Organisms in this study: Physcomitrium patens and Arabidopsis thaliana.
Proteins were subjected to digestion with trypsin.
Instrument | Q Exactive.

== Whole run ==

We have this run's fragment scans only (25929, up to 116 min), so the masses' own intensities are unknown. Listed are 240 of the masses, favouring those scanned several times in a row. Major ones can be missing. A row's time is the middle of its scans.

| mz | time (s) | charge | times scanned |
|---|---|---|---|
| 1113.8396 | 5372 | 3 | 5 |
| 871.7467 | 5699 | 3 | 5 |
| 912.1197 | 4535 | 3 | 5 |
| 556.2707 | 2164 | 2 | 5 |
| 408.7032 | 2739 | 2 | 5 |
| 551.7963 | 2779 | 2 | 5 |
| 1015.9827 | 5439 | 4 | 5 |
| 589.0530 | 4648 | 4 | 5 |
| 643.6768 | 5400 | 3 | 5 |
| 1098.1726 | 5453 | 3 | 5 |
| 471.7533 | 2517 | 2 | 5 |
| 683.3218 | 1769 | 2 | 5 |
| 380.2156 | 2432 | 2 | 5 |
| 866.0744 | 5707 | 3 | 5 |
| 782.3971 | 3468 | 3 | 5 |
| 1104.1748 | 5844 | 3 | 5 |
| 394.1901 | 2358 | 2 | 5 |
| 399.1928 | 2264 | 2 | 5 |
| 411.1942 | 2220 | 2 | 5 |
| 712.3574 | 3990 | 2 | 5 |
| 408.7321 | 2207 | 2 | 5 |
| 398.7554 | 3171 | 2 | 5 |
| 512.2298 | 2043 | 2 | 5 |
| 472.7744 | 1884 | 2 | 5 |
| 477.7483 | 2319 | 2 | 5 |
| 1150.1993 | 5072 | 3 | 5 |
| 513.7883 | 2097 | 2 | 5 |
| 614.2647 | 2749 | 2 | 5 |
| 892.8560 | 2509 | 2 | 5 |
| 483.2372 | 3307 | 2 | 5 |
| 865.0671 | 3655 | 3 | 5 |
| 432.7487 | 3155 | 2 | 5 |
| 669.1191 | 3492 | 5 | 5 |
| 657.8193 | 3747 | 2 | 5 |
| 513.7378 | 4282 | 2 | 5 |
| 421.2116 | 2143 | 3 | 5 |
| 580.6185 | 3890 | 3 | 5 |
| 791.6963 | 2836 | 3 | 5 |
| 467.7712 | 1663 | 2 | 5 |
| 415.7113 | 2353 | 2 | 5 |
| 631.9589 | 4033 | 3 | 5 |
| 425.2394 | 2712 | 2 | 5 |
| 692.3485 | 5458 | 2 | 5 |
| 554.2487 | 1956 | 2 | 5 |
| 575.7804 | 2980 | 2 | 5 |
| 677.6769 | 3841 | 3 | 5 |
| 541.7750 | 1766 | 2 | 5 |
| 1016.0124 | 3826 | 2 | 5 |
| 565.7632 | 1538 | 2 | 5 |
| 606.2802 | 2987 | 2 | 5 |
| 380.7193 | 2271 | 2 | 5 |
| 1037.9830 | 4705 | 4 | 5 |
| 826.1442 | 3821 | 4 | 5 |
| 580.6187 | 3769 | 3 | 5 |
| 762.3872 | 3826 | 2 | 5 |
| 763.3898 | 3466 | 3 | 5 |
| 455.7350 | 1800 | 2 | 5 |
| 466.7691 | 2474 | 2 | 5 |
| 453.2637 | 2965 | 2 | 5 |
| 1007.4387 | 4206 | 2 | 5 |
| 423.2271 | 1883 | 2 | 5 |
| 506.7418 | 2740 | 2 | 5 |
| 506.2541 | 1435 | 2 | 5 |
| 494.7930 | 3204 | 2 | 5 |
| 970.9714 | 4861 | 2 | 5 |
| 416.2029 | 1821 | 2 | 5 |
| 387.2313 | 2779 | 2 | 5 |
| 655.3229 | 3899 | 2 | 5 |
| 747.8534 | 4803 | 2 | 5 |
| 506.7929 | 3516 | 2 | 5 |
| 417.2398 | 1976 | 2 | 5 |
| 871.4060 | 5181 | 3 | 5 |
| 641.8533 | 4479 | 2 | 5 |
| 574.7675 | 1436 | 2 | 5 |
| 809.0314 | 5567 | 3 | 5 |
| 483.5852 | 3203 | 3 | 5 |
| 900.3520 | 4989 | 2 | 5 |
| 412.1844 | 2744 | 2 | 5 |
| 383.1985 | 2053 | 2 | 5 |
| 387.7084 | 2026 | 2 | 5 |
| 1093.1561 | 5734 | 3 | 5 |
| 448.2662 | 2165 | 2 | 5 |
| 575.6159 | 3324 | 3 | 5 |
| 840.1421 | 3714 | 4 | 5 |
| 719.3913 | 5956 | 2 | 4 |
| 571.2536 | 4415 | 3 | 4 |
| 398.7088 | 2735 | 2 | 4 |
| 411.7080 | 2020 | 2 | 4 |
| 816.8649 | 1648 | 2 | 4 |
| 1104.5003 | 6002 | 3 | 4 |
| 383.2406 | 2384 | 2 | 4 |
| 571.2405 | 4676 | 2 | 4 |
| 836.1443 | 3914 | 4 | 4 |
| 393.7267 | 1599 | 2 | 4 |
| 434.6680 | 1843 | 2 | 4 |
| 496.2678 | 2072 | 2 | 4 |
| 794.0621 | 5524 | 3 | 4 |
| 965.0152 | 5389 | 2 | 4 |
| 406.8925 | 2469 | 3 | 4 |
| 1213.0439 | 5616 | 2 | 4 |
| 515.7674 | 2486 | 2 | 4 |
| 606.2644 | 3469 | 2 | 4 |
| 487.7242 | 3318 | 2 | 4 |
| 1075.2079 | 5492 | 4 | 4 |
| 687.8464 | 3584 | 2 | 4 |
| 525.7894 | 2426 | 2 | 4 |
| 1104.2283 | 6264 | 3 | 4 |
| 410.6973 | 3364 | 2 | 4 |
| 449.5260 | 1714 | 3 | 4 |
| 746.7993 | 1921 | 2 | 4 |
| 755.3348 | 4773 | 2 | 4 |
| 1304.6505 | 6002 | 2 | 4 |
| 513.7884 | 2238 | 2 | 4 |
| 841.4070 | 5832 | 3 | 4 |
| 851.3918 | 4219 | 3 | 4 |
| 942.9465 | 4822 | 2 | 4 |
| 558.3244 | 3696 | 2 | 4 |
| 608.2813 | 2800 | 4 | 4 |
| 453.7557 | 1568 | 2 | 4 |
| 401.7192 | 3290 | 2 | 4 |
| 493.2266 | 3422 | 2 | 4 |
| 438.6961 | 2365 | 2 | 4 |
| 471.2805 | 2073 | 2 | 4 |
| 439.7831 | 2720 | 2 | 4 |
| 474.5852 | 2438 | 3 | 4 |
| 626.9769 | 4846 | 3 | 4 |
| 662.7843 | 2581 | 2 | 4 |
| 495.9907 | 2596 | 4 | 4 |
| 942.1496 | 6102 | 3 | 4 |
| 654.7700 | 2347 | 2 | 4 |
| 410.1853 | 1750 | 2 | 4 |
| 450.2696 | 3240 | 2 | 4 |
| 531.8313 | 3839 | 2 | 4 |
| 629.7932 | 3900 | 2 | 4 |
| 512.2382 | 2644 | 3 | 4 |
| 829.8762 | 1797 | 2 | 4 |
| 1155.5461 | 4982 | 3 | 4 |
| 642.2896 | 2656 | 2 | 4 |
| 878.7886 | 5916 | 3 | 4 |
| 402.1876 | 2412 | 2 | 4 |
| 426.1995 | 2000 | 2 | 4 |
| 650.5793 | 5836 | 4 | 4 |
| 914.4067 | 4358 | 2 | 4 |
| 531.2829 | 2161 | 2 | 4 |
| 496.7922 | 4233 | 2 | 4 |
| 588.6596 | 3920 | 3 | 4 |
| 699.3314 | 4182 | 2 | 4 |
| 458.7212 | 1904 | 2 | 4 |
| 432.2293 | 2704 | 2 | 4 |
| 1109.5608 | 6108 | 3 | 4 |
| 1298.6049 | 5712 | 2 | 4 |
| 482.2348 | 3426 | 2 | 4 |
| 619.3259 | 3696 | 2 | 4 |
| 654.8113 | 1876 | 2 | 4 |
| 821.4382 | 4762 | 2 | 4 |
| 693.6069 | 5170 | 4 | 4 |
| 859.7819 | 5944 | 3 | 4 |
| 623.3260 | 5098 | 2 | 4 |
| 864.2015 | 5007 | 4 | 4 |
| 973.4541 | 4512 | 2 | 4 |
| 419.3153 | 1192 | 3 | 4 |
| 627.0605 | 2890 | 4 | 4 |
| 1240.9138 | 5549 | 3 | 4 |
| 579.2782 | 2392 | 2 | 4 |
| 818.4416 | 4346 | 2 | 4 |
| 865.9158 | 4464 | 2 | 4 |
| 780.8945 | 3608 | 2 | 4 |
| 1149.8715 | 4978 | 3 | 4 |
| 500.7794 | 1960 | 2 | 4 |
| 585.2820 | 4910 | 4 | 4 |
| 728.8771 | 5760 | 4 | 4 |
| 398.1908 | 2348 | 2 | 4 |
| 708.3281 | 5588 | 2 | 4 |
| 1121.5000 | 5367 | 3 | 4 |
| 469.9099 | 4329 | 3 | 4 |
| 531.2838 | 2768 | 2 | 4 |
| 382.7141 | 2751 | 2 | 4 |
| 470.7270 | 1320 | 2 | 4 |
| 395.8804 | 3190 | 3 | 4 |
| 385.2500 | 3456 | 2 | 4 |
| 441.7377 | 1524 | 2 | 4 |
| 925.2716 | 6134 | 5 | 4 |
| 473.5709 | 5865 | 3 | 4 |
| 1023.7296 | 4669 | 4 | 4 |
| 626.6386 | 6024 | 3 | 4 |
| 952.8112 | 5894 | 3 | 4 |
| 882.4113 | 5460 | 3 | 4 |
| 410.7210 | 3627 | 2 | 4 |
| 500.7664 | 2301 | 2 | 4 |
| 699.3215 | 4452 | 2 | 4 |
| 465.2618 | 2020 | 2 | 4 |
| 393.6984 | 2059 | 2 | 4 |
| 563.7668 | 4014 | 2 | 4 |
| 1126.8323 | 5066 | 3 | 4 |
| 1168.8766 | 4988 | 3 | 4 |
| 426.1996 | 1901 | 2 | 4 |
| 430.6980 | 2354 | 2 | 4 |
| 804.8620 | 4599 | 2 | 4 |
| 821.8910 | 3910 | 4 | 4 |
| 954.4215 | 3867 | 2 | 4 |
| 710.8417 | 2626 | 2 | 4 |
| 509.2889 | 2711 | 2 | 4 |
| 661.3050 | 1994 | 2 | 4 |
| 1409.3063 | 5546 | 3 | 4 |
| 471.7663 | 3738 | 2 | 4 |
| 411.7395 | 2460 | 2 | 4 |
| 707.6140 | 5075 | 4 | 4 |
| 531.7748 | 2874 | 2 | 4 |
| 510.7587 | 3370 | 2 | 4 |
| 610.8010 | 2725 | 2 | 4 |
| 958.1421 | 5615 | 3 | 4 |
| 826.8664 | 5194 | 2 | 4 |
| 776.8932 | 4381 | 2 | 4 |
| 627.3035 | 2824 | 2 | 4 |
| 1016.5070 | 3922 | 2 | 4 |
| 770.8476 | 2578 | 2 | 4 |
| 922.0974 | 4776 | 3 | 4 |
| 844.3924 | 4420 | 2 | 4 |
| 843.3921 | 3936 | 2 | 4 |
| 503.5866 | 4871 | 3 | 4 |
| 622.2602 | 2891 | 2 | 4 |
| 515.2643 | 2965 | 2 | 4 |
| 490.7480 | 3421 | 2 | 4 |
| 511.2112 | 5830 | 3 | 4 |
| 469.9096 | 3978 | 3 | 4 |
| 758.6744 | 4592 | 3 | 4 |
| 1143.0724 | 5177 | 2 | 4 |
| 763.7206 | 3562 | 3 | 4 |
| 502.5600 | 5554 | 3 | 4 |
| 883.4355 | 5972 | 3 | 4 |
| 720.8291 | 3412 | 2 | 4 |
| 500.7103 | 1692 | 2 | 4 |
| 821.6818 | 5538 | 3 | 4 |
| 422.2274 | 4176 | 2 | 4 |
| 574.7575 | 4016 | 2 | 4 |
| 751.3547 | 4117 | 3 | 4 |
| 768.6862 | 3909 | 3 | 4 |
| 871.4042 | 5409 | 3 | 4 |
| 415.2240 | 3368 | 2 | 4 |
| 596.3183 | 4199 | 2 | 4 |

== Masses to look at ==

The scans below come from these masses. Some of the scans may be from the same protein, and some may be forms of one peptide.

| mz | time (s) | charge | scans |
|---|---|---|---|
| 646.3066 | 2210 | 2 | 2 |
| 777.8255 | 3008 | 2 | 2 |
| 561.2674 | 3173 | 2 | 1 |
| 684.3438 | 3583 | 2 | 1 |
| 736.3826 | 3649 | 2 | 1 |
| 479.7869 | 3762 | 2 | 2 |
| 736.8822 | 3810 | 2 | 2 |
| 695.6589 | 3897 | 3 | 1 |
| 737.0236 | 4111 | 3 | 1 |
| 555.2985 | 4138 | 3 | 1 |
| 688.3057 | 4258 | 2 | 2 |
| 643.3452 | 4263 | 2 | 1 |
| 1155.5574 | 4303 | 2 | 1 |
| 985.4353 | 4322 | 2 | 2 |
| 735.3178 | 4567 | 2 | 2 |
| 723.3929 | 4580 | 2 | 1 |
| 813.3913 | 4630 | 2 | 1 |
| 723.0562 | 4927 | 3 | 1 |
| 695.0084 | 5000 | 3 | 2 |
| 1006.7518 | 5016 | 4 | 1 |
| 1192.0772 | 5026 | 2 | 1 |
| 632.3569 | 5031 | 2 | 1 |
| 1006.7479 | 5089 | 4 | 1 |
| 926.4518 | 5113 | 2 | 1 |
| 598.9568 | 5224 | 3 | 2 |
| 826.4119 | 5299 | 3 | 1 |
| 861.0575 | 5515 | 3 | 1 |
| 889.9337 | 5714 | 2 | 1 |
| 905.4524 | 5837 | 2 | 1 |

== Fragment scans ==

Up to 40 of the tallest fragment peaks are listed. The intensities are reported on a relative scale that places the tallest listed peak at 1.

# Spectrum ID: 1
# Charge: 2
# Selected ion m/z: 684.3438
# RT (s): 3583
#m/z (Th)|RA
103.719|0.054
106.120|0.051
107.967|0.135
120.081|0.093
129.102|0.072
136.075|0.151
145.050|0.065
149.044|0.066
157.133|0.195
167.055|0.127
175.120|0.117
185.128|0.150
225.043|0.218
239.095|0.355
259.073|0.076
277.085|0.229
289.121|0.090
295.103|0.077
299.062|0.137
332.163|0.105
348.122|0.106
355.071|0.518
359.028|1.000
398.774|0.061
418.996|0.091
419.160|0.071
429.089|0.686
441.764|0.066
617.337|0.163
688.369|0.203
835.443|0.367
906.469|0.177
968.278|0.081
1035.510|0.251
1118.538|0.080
Matched peaks: 120.081 is imm. F | 157.133 is a2 | 175.120 is y1 | 185.128 is b2 | 332.163 is b3 | 348.122 is internal M(+15.99)EA | 617.337 is y5 | 688.369 is y6 | 835.443 is y7 | 906.469 is y8 | 1035.510 is y9
Possible identities:
1. AIM(+15.99)EAFANTNIR picked at isotope +1 | 99%
From: glucan endo-1,3-beta-D-glucosidase (LOC112287717, A0A7I4A3F1)

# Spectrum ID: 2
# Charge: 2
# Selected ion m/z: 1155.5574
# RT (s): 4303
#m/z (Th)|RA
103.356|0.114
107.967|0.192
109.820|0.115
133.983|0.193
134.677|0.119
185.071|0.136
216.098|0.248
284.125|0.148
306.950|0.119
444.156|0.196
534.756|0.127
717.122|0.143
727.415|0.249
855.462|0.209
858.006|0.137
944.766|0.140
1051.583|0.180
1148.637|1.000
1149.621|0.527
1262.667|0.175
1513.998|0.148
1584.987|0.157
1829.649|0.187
Matched peaks: 216.098 is b2 | 284.125 is internal PAD | 444.156 is internal C(+57.02)PAD | 727.415 is y6 | 855.462 is y8 | 1051.583 is y10 | 1148.637 is y11 | 1262.667 is y12
Possible identities:
1. SQC(+57.02)PADSVTTNPPVGAPINLDR picked at isotope +1 | 75%
2. SQC(+57.02)PADSVTTN(+0.98)PPVGAPINLDR | 10%
3. another sequence or form | 15%
From: Peroxidase (LOC112280862, A0A2K1KNF6)

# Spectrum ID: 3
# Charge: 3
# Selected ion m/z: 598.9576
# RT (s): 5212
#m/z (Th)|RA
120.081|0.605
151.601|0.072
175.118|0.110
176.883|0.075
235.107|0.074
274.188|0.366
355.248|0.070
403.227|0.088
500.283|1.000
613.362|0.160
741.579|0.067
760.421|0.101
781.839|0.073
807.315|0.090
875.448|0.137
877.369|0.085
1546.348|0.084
Matched peaks: 120.081 is imm. F | 175.118 is y1 | 274.188 is y2 | 403.227 is y3 | 500.283 is y4 | 613.362 is y5 | 760.421 is y6 | 807.315 is b7 | 875.448 is y7
Possible identities:
1. TTLDM(+15.99)NDLDFIPEVR | 99%
From: Germin-like protein (LOC112277666, A0A2K1IBF5)

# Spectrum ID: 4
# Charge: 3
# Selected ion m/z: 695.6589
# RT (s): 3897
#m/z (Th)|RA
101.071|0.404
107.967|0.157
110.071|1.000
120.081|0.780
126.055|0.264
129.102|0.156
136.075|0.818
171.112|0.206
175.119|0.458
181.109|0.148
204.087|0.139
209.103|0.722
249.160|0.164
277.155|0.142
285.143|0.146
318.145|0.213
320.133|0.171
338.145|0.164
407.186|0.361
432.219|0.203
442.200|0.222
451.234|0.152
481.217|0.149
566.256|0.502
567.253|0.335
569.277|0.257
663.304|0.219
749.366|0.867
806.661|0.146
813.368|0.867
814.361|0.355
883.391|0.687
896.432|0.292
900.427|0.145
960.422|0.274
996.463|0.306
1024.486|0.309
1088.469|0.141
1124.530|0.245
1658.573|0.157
Matched peaks: 101.071 is imm. Q | 110.071 is imm. H | 120.081 is imm. F | 136.075 is imm. Y | 171.112 is internal GI | 175.119 is y1 | 181.109 is a2 | 209.103 is b2 | 285.143 is y5^2 | 318.145 is internal PYG | 320.133 is b3-H2O | 338.145 is b3 | 407.186 is y7^2 | 432.219 is y4 | 442.200 is b8^2 | 451.234 is b4 | 566.256 is b5 | 569.277 is y5 | 663.304 is b6 | 749.366 is y7-CH4SO | 813.368 is y7 | 883.391 is b8 | 896.432 is y8-CH4SO | 960.422 is y8 | 996.463 is b9 | 1024.486 is y9-CH4SO | 1124.530 is b10
Possible identities:
1. HAEIDPYGIQFPM(+15.99)HAADR picked at isotope +1 | 90%
2. HAEIDPYGIQFP(+15.99)MHAADR picked at isotope +1 | 5%
From: GDSL esterase/lipase (LOC112274425, A9T7R2)

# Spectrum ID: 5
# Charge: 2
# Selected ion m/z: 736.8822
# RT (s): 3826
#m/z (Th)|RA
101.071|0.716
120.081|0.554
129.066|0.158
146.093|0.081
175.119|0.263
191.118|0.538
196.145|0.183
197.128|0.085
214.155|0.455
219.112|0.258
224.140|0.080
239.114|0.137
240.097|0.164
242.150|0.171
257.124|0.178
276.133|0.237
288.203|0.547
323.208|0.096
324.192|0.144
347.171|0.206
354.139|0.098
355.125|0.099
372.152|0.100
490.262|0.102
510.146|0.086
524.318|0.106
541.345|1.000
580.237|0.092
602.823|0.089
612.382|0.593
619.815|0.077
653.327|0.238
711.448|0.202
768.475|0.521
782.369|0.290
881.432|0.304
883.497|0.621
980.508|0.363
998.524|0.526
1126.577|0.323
Matched peaks: 101.071 is imm. Q | 120.081 is imm. F | 175.119 is y1 | 191.118 is a2 | 219.112 is b2 | 257.124 is internal QQ | 276.133 is internal FQ | 347.171 is b3 | 372.152 is internal QQD | 524.318 is y5-NH3 | 541.345 is y5 | 612.382 is y6 | 711.448 is y7 | 768.475 is y8 | 883.497 is y9 | 980.508 is y10-H2O | 998.524 is y10 | 1126.577 is y11
Possible identities:
1. AFQQDN(+0.98)GVAPGLVR | 99%
From: Peroxidase (LOC112280862, A0A2K1KNF6)

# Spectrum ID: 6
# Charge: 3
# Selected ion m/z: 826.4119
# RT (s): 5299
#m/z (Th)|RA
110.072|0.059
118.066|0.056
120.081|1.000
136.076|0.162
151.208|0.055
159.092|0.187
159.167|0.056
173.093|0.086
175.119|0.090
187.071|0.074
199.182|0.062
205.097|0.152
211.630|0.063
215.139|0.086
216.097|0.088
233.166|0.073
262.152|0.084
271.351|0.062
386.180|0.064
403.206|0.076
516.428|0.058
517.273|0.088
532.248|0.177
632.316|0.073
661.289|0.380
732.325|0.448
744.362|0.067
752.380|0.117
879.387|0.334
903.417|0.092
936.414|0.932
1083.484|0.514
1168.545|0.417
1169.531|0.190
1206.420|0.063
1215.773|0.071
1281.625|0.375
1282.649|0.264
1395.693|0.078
Matched peaks: 110.072 is imm. H | 120.081 is imm. F | 173.093 is b2 | 175.119 is y1 | 187.071 is internal EG | 205.097 is internal FG | 215.139 is internal IT | 386.180 is y4-NH3 | 403.206 is y4 | 532.248 is y5 | 632.316 is b12-H2O^2 | 661.289 is y6 | 732.325 is y7 | 752.380 is b7 | 879.387 is y8 | 936.414 is y9 | 1083.484 is y10 | 1168.545 is b11 | 1281.625 is b12
Possible identities:
1. ATEISHITEGELLFGFAEENGGR | 90%
From: Germin-like protein (LOC112277666, A0A2K1IBF5)

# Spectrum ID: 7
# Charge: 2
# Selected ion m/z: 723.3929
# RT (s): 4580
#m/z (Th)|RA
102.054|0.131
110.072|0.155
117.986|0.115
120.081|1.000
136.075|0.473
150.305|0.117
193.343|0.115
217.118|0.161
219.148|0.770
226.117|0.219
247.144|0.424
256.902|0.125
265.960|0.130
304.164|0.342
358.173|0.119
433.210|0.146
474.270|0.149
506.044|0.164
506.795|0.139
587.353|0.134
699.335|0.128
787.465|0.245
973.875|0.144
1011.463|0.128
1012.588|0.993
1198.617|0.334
Matched peaks: 102.054 is imm. E | 120.081 is imm. F | 219.148 is a2 | 247.144 is b2 | 304.164 is b3 | 433.210 is b4 | 474.270 is y4 | 506.795 is y9^2 | 587.353 is y5 | 787.465 is y7 | 1012.588 is y9
Possible identities:
1. FVGEPQSLLIEGR picked at isotope +1 | 99%
From: L-ascorbate oxidase (LOC112280552, A0A2K1KTP9)

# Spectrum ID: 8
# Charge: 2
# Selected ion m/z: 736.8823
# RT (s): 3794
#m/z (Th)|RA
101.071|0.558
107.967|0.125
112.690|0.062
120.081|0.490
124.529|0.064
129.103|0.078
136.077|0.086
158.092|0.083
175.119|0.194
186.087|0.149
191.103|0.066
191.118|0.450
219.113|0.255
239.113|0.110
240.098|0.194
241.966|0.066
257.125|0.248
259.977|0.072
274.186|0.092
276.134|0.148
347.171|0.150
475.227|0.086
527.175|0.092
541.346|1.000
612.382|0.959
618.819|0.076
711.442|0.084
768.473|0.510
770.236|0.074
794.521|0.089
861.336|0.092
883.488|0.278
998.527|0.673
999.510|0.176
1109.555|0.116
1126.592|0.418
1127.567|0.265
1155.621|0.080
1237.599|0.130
Same precursor as scan 5. Shared peaks include scan 5's y1, y5, y6, y7, y8, y9, y10 and y11.
Matched peaks: 101.071 is imm. Q | 120.081 is imm. F | 158.092 is y1-NH3 | 175.119 is y1 | 191.118 is a2 | 219.113 is b2 | 257.125 is internal QQ | 274.186 is y2 | 276.134 is internal FQ | 347.171 is b3 | 475.227 is b4 | 541.346 is y5 | 612.382 is y6 | 618.819 is y12-H2O^2 | 711.442 is y7 | 768.473 is y8 | 883.488 is y9 | 998.527 is y10 | 1109.555 is y11-NH3 | 1126.592 is y11 | 1237.599 is y12-NH3
Possible identities:
1. AFQQDN(+0.98)GVAPGLVR | 99%
From: Peroxidase (LOC112280862, A0A2K1KNF6)

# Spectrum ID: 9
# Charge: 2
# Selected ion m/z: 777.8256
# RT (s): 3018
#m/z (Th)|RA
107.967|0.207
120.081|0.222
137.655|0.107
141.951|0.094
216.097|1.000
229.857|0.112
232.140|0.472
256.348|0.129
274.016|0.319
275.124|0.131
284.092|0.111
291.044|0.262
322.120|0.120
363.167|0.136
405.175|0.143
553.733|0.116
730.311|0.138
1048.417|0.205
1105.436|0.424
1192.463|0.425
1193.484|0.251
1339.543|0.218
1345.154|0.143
Matched peaks: 120.081 is imm. F | 216.097 is b2 | 232.140 is y2 | 363.167 is b3 | 730.311 is y6 | 1048.417 is y10 | 1105.436 is y11 | 1192.463 is y12 | 1339.543 is y13
Possible identities:
1. TNFSGSGSSGYYDGR | 90%
From: Ribulose bisphosphate carboxylase small subunit, chloroplastic (LOC112290816, A0A2K1JM50)

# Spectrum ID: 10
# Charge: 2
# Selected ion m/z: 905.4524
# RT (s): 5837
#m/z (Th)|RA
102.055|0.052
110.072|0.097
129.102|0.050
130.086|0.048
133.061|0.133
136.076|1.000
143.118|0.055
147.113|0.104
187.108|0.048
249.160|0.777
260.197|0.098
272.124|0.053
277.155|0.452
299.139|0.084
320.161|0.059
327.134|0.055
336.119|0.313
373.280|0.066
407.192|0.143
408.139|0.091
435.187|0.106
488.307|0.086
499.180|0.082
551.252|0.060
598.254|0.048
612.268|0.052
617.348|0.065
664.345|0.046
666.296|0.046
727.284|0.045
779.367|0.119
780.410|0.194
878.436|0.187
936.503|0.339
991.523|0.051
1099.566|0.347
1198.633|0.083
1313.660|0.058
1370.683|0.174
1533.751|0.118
Matched peaks: 102.055 is imm. E | 129.102 is y1-H2O | 130.086 is y1-NH3 | 136.076 is imm. Y | 147.113 is y1 | 249.160 is a2 | 260.197 is y2 | 272.124 is internal GDV | 277.155 is b2 | 299.139 is internal YY-CO | 320.161 is internal VYG | 327.134 is internal YY | 336.119 is internal YGD | 373.280 is y3 | 408.139 is internal YED | 435.187 is internal YGDV | 488.307 is y4 | 499.180 is internal YYGD | 612.268 is b5 | 617.348 is y5 | 780.410 is y6 | 936.503 is y8 | 1099.566 is y9 | 1198.633 is y10 | 1313.660 is y11 | 1370.683 is y12 | 1533.751 is y13
Possible identities:
1. LYYGDVYGVYEDILK | 99%
From: GDSL esterase/lipase (LOC112274425, A9T7R2)

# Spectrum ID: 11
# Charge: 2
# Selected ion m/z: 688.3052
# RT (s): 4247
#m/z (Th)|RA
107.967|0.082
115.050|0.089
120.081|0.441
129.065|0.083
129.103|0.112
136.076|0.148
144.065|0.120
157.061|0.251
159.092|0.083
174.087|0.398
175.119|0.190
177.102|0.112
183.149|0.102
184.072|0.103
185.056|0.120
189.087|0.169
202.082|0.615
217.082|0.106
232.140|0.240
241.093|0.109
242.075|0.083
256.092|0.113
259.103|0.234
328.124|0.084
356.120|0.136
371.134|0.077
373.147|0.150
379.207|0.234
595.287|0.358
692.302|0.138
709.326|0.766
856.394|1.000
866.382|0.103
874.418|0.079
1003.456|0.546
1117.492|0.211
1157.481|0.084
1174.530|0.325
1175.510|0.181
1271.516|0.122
Matched peaks: 120.081 is imm. F | 174.087 is a2 | 175.119 is y1 | 184.072 is b2-H2O | 185.056 is b2-NH3 | 189.087 is internal SE-CO | 202.082 is b2 | 217.082 is internal SE | 232.140 is y2 | 241.093 is b3-H2O | 242.075 is b3-NH3 | 259.103 is b3 | 356.120 is b4-NH3 | 373.147 is b4 | 379.207 is y3 | 595.287 is y5 | 692.302 is y6-NH3 | 709.326 is y6 | 856.394 is y7 | 1003.456 is y8 | 1174.530 is y10
Possible identities:
1. NSGNFFNSEFGR | 99%
From: Peroxidase (LOC112280862, A0A2K1KNF6)

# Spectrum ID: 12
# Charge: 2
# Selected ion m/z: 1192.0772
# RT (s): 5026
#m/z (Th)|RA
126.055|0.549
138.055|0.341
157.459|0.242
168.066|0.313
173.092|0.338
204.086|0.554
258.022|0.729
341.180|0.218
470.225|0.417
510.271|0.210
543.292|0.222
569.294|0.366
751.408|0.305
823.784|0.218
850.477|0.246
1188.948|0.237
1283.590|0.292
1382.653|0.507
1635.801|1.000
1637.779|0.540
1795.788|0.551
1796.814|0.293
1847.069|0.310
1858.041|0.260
Matched peaks: 173.092 is b2 | 470.225 is b5-H2O | 510.271 is y4 | 569.294 is b6-H2O | 751.408 is y6 | 850.477 is y7 | 1283.590 is y11 | 1382.653 is y12 | 1635.801 is y15
Possible identities:
1. TAVESVC(+57.02)PGVVSC(+57.02)ADVLQYATR picked at isotope +1 | 90%
From: Peroxidase (LOC112280862, A0A2K1KNF6)

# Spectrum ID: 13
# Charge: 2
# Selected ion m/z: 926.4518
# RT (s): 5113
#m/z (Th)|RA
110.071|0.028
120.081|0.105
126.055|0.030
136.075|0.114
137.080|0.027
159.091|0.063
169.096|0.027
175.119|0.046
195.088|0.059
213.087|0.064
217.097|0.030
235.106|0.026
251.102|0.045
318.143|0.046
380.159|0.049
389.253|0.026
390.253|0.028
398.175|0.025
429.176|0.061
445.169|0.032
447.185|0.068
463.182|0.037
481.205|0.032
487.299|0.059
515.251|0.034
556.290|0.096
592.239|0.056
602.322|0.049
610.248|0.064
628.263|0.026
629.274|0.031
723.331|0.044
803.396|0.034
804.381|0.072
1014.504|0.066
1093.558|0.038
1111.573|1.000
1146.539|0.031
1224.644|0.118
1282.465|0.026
Matched peaks: 120.081 is imm. F | 136.075 is imm. Y | 137.080 is imm. Y M+1 | 175.119 is y1 | 213.087 is b2-H2O | 217.097 is internal FS-H2O | 235.106 is internal FS | 251.102 is internal SY | 447.185 is b4-H2O | 487.299 is y4 | 556.290 is y10^2 | 602.322 is y5 | 610.248 is b5-H2O | 628.263 is b5 | 723.331 is b6-H2O | 804.381 is y7 | 1014.504 is y9 | 1093.558 is y10-H2O | 1111.573 is y10 | 1224.644 is y11
Possible identities:
1. ETFSYLPPLSDDQIAR | 90%
From: Ribulose bisphosphate carboxylase small subunit, chloroplastic (LOC112290816, A0A2K1JM50)

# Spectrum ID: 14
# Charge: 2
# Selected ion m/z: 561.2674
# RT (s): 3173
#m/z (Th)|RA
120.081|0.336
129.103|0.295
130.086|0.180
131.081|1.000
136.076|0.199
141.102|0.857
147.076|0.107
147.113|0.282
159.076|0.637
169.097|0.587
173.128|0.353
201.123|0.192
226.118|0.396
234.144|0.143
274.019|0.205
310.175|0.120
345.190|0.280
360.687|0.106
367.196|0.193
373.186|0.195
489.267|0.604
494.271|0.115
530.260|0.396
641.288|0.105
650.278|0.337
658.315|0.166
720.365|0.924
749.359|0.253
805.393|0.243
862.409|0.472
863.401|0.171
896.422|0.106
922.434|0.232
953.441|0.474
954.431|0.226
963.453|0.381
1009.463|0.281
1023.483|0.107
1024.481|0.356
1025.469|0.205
Matched peaks: 120.081 is imm. F | 129.103 is y1-H2O | 130.086 is y1-NH3 | 131.081 is a2 | 136.076 is imm. Y | 147.113 is y1 | 159.076 is b2 | 310.175 is y2 | 367.196 is y3 | 530.260 is y4 | 641.288 is y5-NH3 | 658.315 is y5 | 805.393 is y6 | 862.409 is y7 | 963.453 is y8
Possible identities:
1. SATGFQYGYK | 99%
From: Uncharacterized protein (LOC112291947, A0A2K1JH32)

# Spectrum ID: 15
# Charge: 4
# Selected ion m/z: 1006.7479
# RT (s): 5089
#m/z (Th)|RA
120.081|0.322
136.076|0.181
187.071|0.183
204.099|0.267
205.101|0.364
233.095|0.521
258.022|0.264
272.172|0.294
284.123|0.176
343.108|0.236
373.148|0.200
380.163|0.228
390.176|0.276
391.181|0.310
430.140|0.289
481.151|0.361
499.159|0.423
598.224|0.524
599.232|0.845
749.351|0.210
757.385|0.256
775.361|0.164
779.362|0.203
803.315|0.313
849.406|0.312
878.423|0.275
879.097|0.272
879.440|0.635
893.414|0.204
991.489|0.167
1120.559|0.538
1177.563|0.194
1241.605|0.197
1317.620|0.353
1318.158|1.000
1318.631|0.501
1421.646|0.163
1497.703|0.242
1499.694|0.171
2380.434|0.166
Matched peaks: 120.081 is imm. F | 205.101 is a2 | 233.095 is b2 | 272.172 is y2 | 284.123 is internal PGE | 380.163 is b3 | 749.351 is y13^2 | 757.385 is y6 | 849.406 is y15^2 | 879.097 is y25^3 | 1318.158 is y25^2 | 1497.703 is y13
Possible identities:
1. TMFVNDNPALATLPGEGAAQN(+0.98)LVTVGPC(+57.02)AINQPHNHPR picked at isotope +1 | 30%
2. TMFVNDNPALATLPGEGAAQNLVTVGPC(+57.02)AINQPHNHPR picked at isotope +2 | 10%
3. TMFVNDNPALATLPGEGAAQ(+0.98)NLVTVGPC(+57.02)AINQPHNHPR picked at isotope +1 | 10%
4. TMFVN(+0.98)DNPALATLPGEGAAQNLVTVGPC(+57.02)AINQPHNHPR picked at isotope +1 | 5%
5. another sequence or form | 45%
From: Germin-like protein (LOC112277666, A0A2K1IBF5), if the peptide is right

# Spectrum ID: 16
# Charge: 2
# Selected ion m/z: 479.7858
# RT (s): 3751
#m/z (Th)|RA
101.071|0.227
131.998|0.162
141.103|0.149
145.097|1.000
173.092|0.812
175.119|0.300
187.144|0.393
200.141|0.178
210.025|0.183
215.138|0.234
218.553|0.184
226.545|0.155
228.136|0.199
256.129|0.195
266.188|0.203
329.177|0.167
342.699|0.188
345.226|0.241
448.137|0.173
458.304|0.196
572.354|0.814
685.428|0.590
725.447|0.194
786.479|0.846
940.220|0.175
Matched peaks: 145.097 is a2 | 173.092 is b2 | 175.119 is y1 | 187.144 is internal TI-CO | 200.141 is internal IN-CO | 215.138 is internal TI | 228.136 is internal IN | 256.129 is b3-H2O | 345.226 is y3 | 458.304 is y4 | 572.354 is y5 | 685.428 is y6 | 786.479 is y7
Possible identities:
1. TATINLGLR | 99%
From: Peroxidase (LOC112280862, A0A2K1KNF6)

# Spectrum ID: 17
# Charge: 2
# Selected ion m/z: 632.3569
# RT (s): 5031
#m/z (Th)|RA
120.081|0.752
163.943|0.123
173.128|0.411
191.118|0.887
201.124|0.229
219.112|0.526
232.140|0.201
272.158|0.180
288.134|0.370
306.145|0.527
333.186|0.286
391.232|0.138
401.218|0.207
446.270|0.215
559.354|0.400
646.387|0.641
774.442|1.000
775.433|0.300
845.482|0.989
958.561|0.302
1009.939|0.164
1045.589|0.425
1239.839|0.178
Matched peaks: 120.081 is imm. F | 173.128 is internal SL-CO | 191.118 is a2 | 201.124 is internal SL | 219.112 is b2 | 232.140 is y2 | 272.158 is internal SLA | 288.134 is b3-H2O | 306.145 is b3 | 333.186 is y3 | 401.218 is b4-H2O | 446.270 is y4 | 559.354 is y5 | 646.387 is y6 | 774.442 is y7 | 845.482 is y8 | 958.561 is y9 | 1045.589 is y10
Possible identities:
1. AFSLAQSILTGR | 99%
From: Large ribosomal subunit protein bL32c (rpl32, Q6YXQ4)

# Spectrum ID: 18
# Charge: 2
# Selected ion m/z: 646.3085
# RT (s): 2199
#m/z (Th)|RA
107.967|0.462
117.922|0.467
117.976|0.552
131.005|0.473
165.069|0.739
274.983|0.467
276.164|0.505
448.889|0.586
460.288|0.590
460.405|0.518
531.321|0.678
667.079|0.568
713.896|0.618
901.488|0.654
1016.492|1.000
Matched peaks: 276.164 is y2 | 460.288 is y4 | 531.321 is y5 | 901.488 is y9 | 1016.492 is y10
Possible identities:
1. M(+15.99)QDQGNAAAITR | 90%
From: Uncharacterized protein (LOC112276417, A9SPH7)

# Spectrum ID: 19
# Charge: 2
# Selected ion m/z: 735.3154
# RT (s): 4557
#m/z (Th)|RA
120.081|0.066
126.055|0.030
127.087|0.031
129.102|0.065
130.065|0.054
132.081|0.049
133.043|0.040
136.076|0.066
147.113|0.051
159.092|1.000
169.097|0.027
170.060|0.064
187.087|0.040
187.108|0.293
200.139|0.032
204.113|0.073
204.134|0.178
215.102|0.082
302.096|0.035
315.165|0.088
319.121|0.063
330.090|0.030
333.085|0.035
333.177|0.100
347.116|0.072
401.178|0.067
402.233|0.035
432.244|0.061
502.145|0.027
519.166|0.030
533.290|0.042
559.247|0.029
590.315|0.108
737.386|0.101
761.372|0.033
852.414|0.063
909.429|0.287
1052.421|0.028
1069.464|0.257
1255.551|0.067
Matched peaks: 120.081 is imm. F | 129.102 is y1-H2O | 133.043 is imm. C(cam) | 147.113 is y1 | 159.092 is imm. W | 187.108 is a2 | 204.134 is y2 | 215.102 is b2 | 315.165 is y3-H2O | 319.121 is internal WC(+57.02)-CO | 333.085 is internal C(+57.02)GD | 333.177 is y3 | 347.116 is internal WC(+57.02) | 401.178 is b3 | 432.244 is y4 | 519.166 is internal WC(+57.02)GD | 533.290 is y5 | 590.315 is y6 | 737.386 is y7 | 852.414 is y8 | 909.429 is y9 | 1052.421 is y10-NH3 | 1069.464 is y10 | 1255.551 is y11
Possible identities:
1. DVWC(+57.02)GDFGTVEGK | 90%
From: GDSL esterase/lipase (LOC112274425, A9T7R2)

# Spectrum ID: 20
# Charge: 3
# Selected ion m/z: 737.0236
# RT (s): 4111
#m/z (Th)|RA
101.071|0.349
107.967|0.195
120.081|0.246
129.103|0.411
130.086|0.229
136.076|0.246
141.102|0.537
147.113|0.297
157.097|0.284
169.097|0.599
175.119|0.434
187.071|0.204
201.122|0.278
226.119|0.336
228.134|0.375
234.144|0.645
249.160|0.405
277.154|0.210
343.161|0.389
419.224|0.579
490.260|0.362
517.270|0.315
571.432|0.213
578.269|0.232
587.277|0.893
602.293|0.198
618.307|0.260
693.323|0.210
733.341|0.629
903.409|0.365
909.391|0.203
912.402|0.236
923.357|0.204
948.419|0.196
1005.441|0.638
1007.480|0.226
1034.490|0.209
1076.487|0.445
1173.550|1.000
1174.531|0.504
Matched peaks: 101.071 is imm. Q | 120.081 is imm. F | 129.103 is a2 | 130.086 is y1-NH3 | 141.102 is internal PA-CO | 147.113 is y1 | 157.097 is b2 | 169.097 is internal PA | 187.071 is internal GE | 201.122 is internal SI | 226.119 is internal PAG | 234.144 is y2 | 419.224 is y4 | 490.260 is y5 | 578.269 is y12-H2O^2 | 587.277 is y12^2 | 733.341 is y7 | 903.409 is b10-H2O | 948.419 is y9 | 1005.441 is y10 | 1076.487 is y11 | 1173.550 is y12
Possible identities:
1. VGESFGSIGSLPAGSQDQAGQSK picked at isotope +2 | 90%
From: Uncharacterized protein (LOC112291947, A0A2K1JH32)

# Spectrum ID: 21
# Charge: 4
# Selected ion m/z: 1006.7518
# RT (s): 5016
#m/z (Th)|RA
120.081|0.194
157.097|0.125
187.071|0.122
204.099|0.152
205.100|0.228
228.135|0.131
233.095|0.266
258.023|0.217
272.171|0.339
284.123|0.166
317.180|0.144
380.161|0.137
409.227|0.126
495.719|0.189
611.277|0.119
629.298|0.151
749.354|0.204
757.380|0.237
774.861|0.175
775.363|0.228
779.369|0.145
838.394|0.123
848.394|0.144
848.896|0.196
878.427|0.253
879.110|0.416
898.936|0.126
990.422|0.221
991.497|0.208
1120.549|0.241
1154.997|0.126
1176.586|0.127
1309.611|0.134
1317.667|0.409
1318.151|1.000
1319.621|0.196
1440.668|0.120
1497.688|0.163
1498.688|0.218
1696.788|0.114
Matched peaks: 120.081 is imm. F | 157.097 is internal VG | 187.071 is internal GE | 205.100 is a2 | 233.095 is b2 | 272.171 is y2 | 284.123 is internal PGE | 380.161 is b3 | 409.227 is y3 | 749.354 is y13^2 | 757.380 is y6 | 879.110 is y25^3 | 898.936 is y16^2 | 990.422 is b9 | 1176.586 is y22^2 | 1309.611 is y25-NH3^2 | 1318.151 is y25^2 | 1440.668 is y12 | 1497.688 is y13 | 1498.688 is y13 M+1
Possible identities:
1. TMFVNDNPALATLPGEGAAQN(+0.98)LVTVGPC(+57.02)AINQPHNHPR picked at isotope +1 | 55%
2. TMFVNDNPALATLPGEGAAQNLVTVGPC(+57.02)AINQPHNHPR picked at isotope +2 | 20%
3. TMFVNDNPALATLPGEGAAQ(+0.98)NLVTVGPC(+57.02)AINQPHNHPR picked at isotope +1 | 15%
From: Germin-like protein (LOC112277666, A0A2K1IBF5)

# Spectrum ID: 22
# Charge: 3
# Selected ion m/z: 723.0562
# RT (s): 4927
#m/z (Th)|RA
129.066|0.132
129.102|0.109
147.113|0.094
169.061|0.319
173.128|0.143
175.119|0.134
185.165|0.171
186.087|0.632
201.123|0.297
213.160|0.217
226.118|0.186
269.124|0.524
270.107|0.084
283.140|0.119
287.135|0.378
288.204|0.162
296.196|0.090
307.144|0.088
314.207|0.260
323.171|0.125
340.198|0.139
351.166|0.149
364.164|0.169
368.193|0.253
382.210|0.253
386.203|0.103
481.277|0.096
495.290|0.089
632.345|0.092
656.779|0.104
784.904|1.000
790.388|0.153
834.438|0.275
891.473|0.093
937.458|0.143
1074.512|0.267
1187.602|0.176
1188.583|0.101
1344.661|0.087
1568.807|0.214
Matched peaks: 129.102 is y1-H2O | 147.113 is y1 | 169.061 is b2-NH3 | 173.128 is internal TV-CO | 185.165 is internal VI-CO | 186.087 is b2 | 201.123 is internal TV | 213.160 is internal VI | 226.118 is internal PQ | 269.124 is b3-H2O | 270.107 is b3-NH3 | 283.140 is internal PQG | 287.135 is b3 | 296.196 is internal TVI-H2O | 307.144 is y2 | 314.207 is internal TVI | 364.164 is y3 | 368.193 is b4-H2O | 382.210 is internal VPQG | 386.203 is b4 | 481.277 is b5-H2O | 495.290 is internal PQGVI | 784.904 is y14^2 | 790.388 is y7 | 834.438 is y15^2 | 937.458 is y8 | 1074.512 is y9 | 1187.602 is y10 | 1568.807 is y14
Possible identities:
1. GQTVIVPQGVIHFAQNLGC(+57.02)K picked at isotope +1 | 99%
From: a variant or close relative of Germin-like protein (LOC112277666, A0A2K1IBF5)

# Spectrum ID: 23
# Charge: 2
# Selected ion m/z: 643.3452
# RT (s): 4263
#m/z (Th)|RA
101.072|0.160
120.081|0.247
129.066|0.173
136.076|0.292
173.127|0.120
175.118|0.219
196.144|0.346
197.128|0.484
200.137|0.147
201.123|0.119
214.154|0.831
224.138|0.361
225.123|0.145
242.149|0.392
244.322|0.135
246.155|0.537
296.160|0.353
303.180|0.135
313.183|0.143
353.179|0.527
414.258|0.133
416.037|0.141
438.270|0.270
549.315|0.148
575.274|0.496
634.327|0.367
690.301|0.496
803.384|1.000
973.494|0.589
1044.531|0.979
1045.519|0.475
Matched peaks: 101.072 is a1 | 129.066 is internal AG | 175.118 is y1 | 214.154 is a2 | 224.138 is b2-H2O | 225.123 is b2-NH3 | 242.149 is b2 | 246.155 is y2 | 296.160 is b3-NH3 | 313.183 is b3 | 353.179 is b4-NH3 | 575.274 is y5 | 634.327 is precursor-H2O^2 | 690.301 is y6 | 803.384 is y7 | 973.494 is y9 | 1044.531 is y10
Possible identities:
1. QLAGLLDEAEAR | 90%
From: TCHQD class glutathione S-transferase (LOC112290949, A0A7I4ANA2)

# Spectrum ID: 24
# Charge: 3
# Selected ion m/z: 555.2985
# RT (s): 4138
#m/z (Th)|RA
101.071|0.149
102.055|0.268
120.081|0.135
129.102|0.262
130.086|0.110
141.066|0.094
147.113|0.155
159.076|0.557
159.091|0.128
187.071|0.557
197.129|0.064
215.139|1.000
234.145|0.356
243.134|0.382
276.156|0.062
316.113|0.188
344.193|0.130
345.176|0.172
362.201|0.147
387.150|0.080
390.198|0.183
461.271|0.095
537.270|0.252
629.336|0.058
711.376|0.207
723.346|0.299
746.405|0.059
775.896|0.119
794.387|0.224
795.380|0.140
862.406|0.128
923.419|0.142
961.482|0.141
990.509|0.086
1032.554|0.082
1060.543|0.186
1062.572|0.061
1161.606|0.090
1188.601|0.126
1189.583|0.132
Matched peaks: 101.071 is imm. Q | 102.055 is imm. E | 120.081 is imm. F | 129.102 is y1-H2O | 130.086 is y1-NH3 | 147.113 is y1 | 159.076 is internal EG-CO | 187.071 is internal EG | 215.139 is a2 | 234.145 is y2 | 243.134 is b2 | 344.193 is y3-H2O | 345.176 is y3-NH3 | 362.201 is y3 | 461.271 is y4 | 711.376 is y13^2 | 746.405 is y7 | 775.896 is y14^2 | 990.509 is y9
Possible identities:
1. LEGAFRPFGEVVQSK | 99%
From: Glycine-rich RNA binding protein (PpGRP1, Q8LPB2)

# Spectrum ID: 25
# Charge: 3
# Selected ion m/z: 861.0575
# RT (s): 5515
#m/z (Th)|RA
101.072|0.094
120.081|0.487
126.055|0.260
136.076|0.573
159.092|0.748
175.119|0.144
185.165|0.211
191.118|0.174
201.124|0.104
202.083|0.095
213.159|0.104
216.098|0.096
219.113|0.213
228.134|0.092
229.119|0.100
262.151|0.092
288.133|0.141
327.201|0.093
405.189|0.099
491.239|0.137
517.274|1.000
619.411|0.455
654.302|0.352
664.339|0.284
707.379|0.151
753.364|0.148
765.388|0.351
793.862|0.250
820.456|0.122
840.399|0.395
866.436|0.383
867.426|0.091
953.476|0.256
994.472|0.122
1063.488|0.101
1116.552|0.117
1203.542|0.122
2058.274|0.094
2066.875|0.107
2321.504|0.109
Matched peaks: 101.072 is imm. Q | 120.081 is imm. F | 159.092 is imm. W | 175.119 is y1 | 191.118 is a2 | 201.124 is internal SL | 202.083 is internal NS | 216.098 is internal SQ | 219.113 is b2 | 262.151 is y2 | 288.133 is internal WT | 405.189 is b3 | 517.274 is y5 | 664.339 is y6 | 765.388 is y7 | 866.436 is y8
Possible identities:
1. AFWTFGDSLSDTGNSQTTFPSASR picked at isotope +1 | 65%
2. AFWTFGDSLSDTGN(+0.98)SQTTFPSASR | 20%
3. another sequence or form | 15%
From: GDSL esterase/lipase (LOC112287418, A0A2K1JYK0)

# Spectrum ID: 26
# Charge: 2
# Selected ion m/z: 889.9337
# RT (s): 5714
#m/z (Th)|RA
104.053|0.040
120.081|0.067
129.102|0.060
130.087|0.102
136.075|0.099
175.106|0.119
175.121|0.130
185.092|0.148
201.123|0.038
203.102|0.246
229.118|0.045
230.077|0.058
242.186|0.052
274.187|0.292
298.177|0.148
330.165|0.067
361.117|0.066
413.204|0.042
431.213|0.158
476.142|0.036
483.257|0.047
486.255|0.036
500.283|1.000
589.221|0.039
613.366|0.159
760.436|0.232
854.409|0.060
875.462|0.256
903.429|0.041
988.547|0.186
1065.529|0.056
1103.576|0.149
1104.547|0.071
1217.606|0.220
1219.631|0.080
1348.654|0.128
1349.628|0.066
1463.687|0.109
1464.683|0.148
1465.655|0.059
Against scan 3, this peptide measures about 16.00 Da lighter. The peaks in common include that scan's y1, y2, y4, y5, y6 and y7.
Matched peaks: 104.053 is imm. M | 120.081 is imm. F | 175.106 is a2 | 175.121 is y1 | 185.092 is b2-H2O | 201.123 is internal LD-CO | 203.102 is b2 | 229.118 is internal LD | 230.077 is internal ND | 274.187 is y2 | 298.177 is b3-H2O | 330.165 is internal TLD | 361.117 is internal DMN | 413.204 is b4-H2O | 431.213 is b4 | 476.142 is internal DMND | 483.257 is y4-NH3 | 500.283 is y4 | 613.366 is y5 | 760.436 is y6 | 875.462 is y7 | 988.547 is y8 | 1103.576 is y9 | 1217.606 is y10 | 1348.654 is y11 | 1463.687 is y12 | 1464.683 is y12 M+1
Possible identities:
1. TTLDMNDLDFIPEVR | 99%
From: Germin-like protein (LOC112277666, A0A2K1IBF5)

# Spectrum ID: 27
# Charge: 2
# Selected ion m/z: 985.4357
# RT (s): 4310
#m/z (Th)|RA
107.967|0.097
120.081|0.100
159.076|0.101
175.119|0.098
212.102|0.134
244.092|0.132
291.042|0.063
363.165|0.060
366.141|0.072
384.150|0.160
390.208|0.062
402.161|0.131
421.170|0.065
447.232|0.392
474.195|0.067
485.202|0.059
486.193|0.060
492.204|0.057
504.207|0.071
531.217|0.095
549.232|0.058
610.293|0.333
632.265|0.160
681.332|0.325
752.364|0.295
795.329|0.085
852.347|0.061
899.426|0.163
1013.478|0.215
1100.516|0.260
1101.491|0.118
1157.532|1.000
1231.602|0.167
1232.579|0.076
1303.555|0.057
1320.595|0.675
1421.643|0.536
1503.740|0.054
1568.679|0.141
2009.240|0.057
Matched peaks: 120.081 is imm. F | 159.076 is b2 | 175.119 is y1 | 212.102 is b3-H2O | 244.092 is internal AGD | 363.165 is internal AAYG | 384.150 is b5-H2O | 390.208 is y4 | 402.161 is b5 | 421.170 is internal GDFT | 447.232 is y5 | 531.217 is b6-H2O | 549.232 is b6 | 610.293 is y6 | 632.265 is b7-H2O | 681.332 is y7 | 752.364 is y8 | 795.329 is b8-H2O | 852.347 is b9-H2O | 899.426 is y9 | 1013.478 is y10 | 1100.516 is y11 | 1157.532 is y12 | 1303.555 is y13-NH3 | 1320.595 is y13 | 1421.643 is y14
Possible identities:
1. GTAGDFTYGSNFAAYGGSAR | 99%
From: GDSL esterase/lipase (LOC112274425, A9T7R2)

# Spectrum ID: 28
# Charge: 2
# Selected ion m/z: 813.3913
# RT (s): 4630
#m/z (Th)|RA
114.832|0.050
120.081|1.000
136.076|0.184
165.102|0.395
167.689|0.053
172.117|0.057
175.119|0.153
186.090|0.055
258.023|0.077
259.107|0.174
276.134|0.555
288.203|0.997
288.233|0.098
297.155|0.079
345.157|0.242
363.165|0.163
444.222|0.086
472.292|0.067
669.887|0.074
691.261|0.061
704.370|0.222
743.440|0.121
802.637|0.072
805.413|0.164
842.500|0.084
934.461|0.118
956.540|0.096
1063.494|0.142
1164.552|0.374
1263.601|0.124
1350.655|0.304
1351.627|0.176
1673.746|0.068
Matched peaks: 120.081 is imm. F | 175.119 is y1 | 259.107 is b2-NH3 | 276.134 is b2 | 288.203 is y2 | 345.157 is b3-H2O | 363.165 is b3 | 444.222 is b4-H2O | 704.370 is y6 | 805.413 is y7 | 934.461 is y8 | 1063.494 is y9 | 1164.552 is y10 | 1350.655 is y12
Possible identities:
1. FQSVTEETPFGN(+0.98)LR | 99%
From: Germin-like protein (LOC112277666, A0A2K1IBF5)

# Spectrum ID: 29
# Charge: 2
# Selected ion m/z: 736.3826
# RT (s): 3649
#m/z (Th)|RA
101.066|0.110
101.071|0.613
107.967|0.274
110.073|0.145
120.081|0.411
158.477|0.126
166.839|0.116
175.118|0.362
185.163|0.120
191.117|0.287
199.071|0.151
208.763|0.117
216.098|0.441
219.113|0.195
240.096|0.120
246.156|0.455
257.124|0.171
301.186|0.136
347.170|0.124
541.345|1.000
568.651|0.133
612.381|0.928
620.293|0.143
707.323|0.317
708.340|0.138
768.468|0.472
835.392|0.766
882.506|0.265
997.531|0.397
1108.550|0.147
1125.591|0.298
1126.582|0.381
Relative to scan 5, the neutral mass is about 1.00 Da lighter. Shared peaks include scan 5's b2, b3, y1, y5, y6 and y8. Moved by the same mass: scan 5's y9 to 882.506, y10 to 997.531, y11 to 1125.591.
Matched peaks: 101.071 is imm. Q | 120.081 is imm. F | 175.118 is y1 | 191.117 is a2 | 219.113 is b2 | 257.124 is internal QQ | 347.170 is b3 | 541.345 is y5 | 612.381 is y6 | 768.468 is y8 | 882.506 is y9 | 997.531 is y10 | 1125.591 is y11
Possible identities:
1. AFQQDNGVAPGLVR | 99%
From: Peroxidase (LOC112280862, A0A2K1KNF6)

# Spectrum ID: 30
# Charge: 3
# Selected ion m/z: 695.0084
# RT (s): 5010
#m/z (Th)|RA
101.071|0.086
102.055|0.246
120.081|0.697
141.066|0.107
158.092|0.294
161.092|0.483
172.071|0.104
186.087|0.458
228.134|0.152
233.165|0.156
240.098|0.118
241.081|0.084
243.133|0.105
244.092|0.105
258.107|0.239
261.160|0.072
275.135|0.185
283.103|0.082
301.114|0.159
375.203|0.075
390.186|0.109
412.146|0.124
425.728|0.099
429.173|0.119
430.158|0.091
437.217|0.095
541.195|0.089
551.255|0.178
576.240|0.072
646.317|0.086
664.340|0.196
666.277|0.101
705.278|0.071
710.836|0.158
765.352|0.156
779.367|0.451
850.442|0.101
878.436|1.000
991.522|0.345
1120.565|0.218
Matched peaks: 101.071 is imm. Q | 102.055 is imm. E | 390.186 is y7^2 | 430.158 is internal GQED | 779.367 is y7 | 878.436 is y8 | 991.522 is y9
Possible identities:
1. YAIEGQEDWIVELDSSTK | 60%
2. another sequence or form | 40%
From: DNA-directed primase/polymerase protein (AT9943_LOCUS22008, A0A7G2FHP0, Arabidopsis thaliana), if the peptide is right

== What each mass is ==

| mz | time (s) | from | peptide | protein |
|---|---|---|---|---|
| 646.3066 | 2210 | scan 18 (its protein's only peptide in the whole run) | M(+15.99)QDQGNAAAITR | Uncharacterized protein (A9SPH7) (rests on one peptide) |
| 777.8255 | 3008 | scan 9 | TNFSGSGSSGYYDGR | Ribulose bisphosphate carboxylase small subunit, chloroplastic (A0A2K1JM50) |
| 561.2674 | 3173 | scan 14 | SATGFQYGYK | Uncharacterized protein (A0A2K1JH32) |
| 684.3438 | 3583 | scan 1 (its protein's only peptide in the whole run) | AIM(+15.99)EAFANTNIR picked at isotope +1 | glucan endo-1,3-beta-D-glucosidase (A0A7I4A3F1) (rests on one peptide) |
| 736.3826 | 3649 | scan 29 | AFQQDNGVAPGLVR | Peroxidase (A0A2K1KNF6) |
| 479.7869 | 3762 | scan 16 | TATINLGLR | Peroxidase (A0A2K1KNF6) |
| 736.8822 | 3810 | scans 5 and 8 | AFQQDN(+0.98)GVAPGLVR | Peroxidase (A0A2K1KNF6) |
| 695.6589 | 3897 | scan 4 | HAEIDPYGIQFPM(+15.99)HAADR picked at isotope +1 (site uncertain) | GDSL esterase/lipase (A9T7R2) |
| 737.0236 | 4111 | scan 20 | VGESFGSIGSLPAGSQDQAGQSK picked at isotope +2 | Uncharacterized protein (A0A2K1JH32) |
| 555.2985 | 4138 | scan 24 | LEGAFRPFGEVVQSK | PpGRP1 |
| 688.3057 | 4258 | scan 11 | NSGNFFNSEFGR | Peroxidase (A0A2K1KNF6) |
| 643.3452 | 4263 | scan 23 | QLAGLLDEAEAR | TCHQD class glutathione S-transferase (A0A7I4ANA2) |
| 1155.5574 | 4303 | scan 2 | SQC(+57.02)PADSVTTNPPVGAPINLDR picked at isotope +1 (uncertain) | Peroxidase (A0A2K1KNF6) |
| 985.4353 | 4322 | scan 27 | GTAGDFTYGSNFAAYGGSAR | GDSL esterase/lipase (A9T7R2) |
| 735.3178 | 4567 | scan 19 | DVWC(+57.02)GDFGTVEGK | GDSL esterase/lipase (A9T7R2) |
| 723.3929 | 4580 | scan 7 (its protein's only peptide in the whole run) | FVGEPQSLLIEGR picked at isotope +1 | L-ascorbate oxidase (A0A2K1KTP9) (rests on one peptide) |
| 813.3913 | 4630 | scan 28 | FQSVTEETPFGN(+0.98)LR | Germin-like protein (A0A2K1IBF5) |
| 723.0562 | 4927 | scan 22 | GQTVIVPQGVIHFAQNLGC(+57.02)K picked at isotope +1 | a variant or close relative of Germin-like protein (A0A2K1IBF5) |
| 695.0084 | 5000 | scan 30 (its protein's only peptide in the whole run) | YAIEGQEDWIVELDSSTK (uncertain) | DNA-directed primase/polymerase protein (A0A7G2FHP0), if the peptide is right (rests on one peptide) |
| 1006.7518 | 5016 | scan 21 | TMFVNDNPALATLPGEGAAQN(+0.98)LVTVGPC(+57.02)AINQPHNHPR picked at isotope +1 (uncertain) | Germin-like protein (A0A2K1IBF5) |
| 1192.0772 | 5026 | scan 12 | TAVESVC(+57.02)PGVVSC(+57.02)ADVLQYATR picked at isotope +1 | Peroxidase (A0A2K1KNF6) |
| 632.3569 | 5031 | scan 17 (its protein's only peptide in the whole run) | AFSLAQSILTGR | rpl32 (rests on one peptide) |
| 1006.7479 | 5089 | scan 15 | TMFVNDNPALATLPGEGAAQN(+0.98)LVTVGPC(+57.02)AINQPHNHPR picked at isotope +1 (only a guess) | Germin-like protein (A0A2K1IBF5), if the peptide is right |
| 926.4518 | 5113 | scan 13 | ETFSYLPPLSDDQIAR | Ribulose bisphosphate carboxylase small subunit, chloroplastic (A0A2K1JM50) |
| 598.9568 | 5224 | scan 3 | TTLDM(+15.99)NDLDFIPEVR | Germin-like protein (A0A2K1IBF5) |
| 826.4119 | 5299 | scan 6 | ATEISHITEGELLFGFAEENGGR | Germin-like protein (A0A2K1IBF5) |
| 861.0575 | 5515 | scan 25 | AFWTFGDSLSDTGNSQTTFPSASR picked at isotope +1 (uncertain) | GDSL esterase/lipase (A0A2K1JYK0) |
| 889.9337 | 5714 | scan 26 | TTLDMNDLDFIPEVR | Germin-like protein (A0A2K1IBF5) |
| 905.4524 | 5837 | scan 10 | LYYGDVYGVYEDILK | GDSL esterase/lipase (A9T7R2) |

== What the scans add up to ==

- Scans 2, 5, 8, 11, 12, 16 and 29: 5 peptides of Peroxidase (LOC112280862, A0A2K1KNF6). These scans cover residues 62-75, 100-108, 120-141, 237-258 and 298-309 of its 336 residues.
- Scans 3, 6, 21, 22, 26 and 28: 5 peptides of Germin-like protein (LOC112277666, A0A2K1IBF5) or of its close relatives. Scan 15 may belong here too.
- Scans 4, 10, 19 and 27: 4 peptides of GDSL esterase/lipase (LOC112274425, A9T7R2). These scans cover residues 57-74, 100-119, 303-317 and 343-355 of its 414 residues.
- Scans 9 and 13: 2 peptides of Ribulose bisphosphate carboxylase small subunit, chloroplastic (LOC112290816, A0A2K1JM50). These scans cover residues 155-170 and 195-209 of its 265 residues.
- Scans 14 and 20: 2 peptides of Uncharacterized protein (LOC112291947, A0A2K1JH32). These scans cover residues 171-180 and 219-241 of its 244 residues.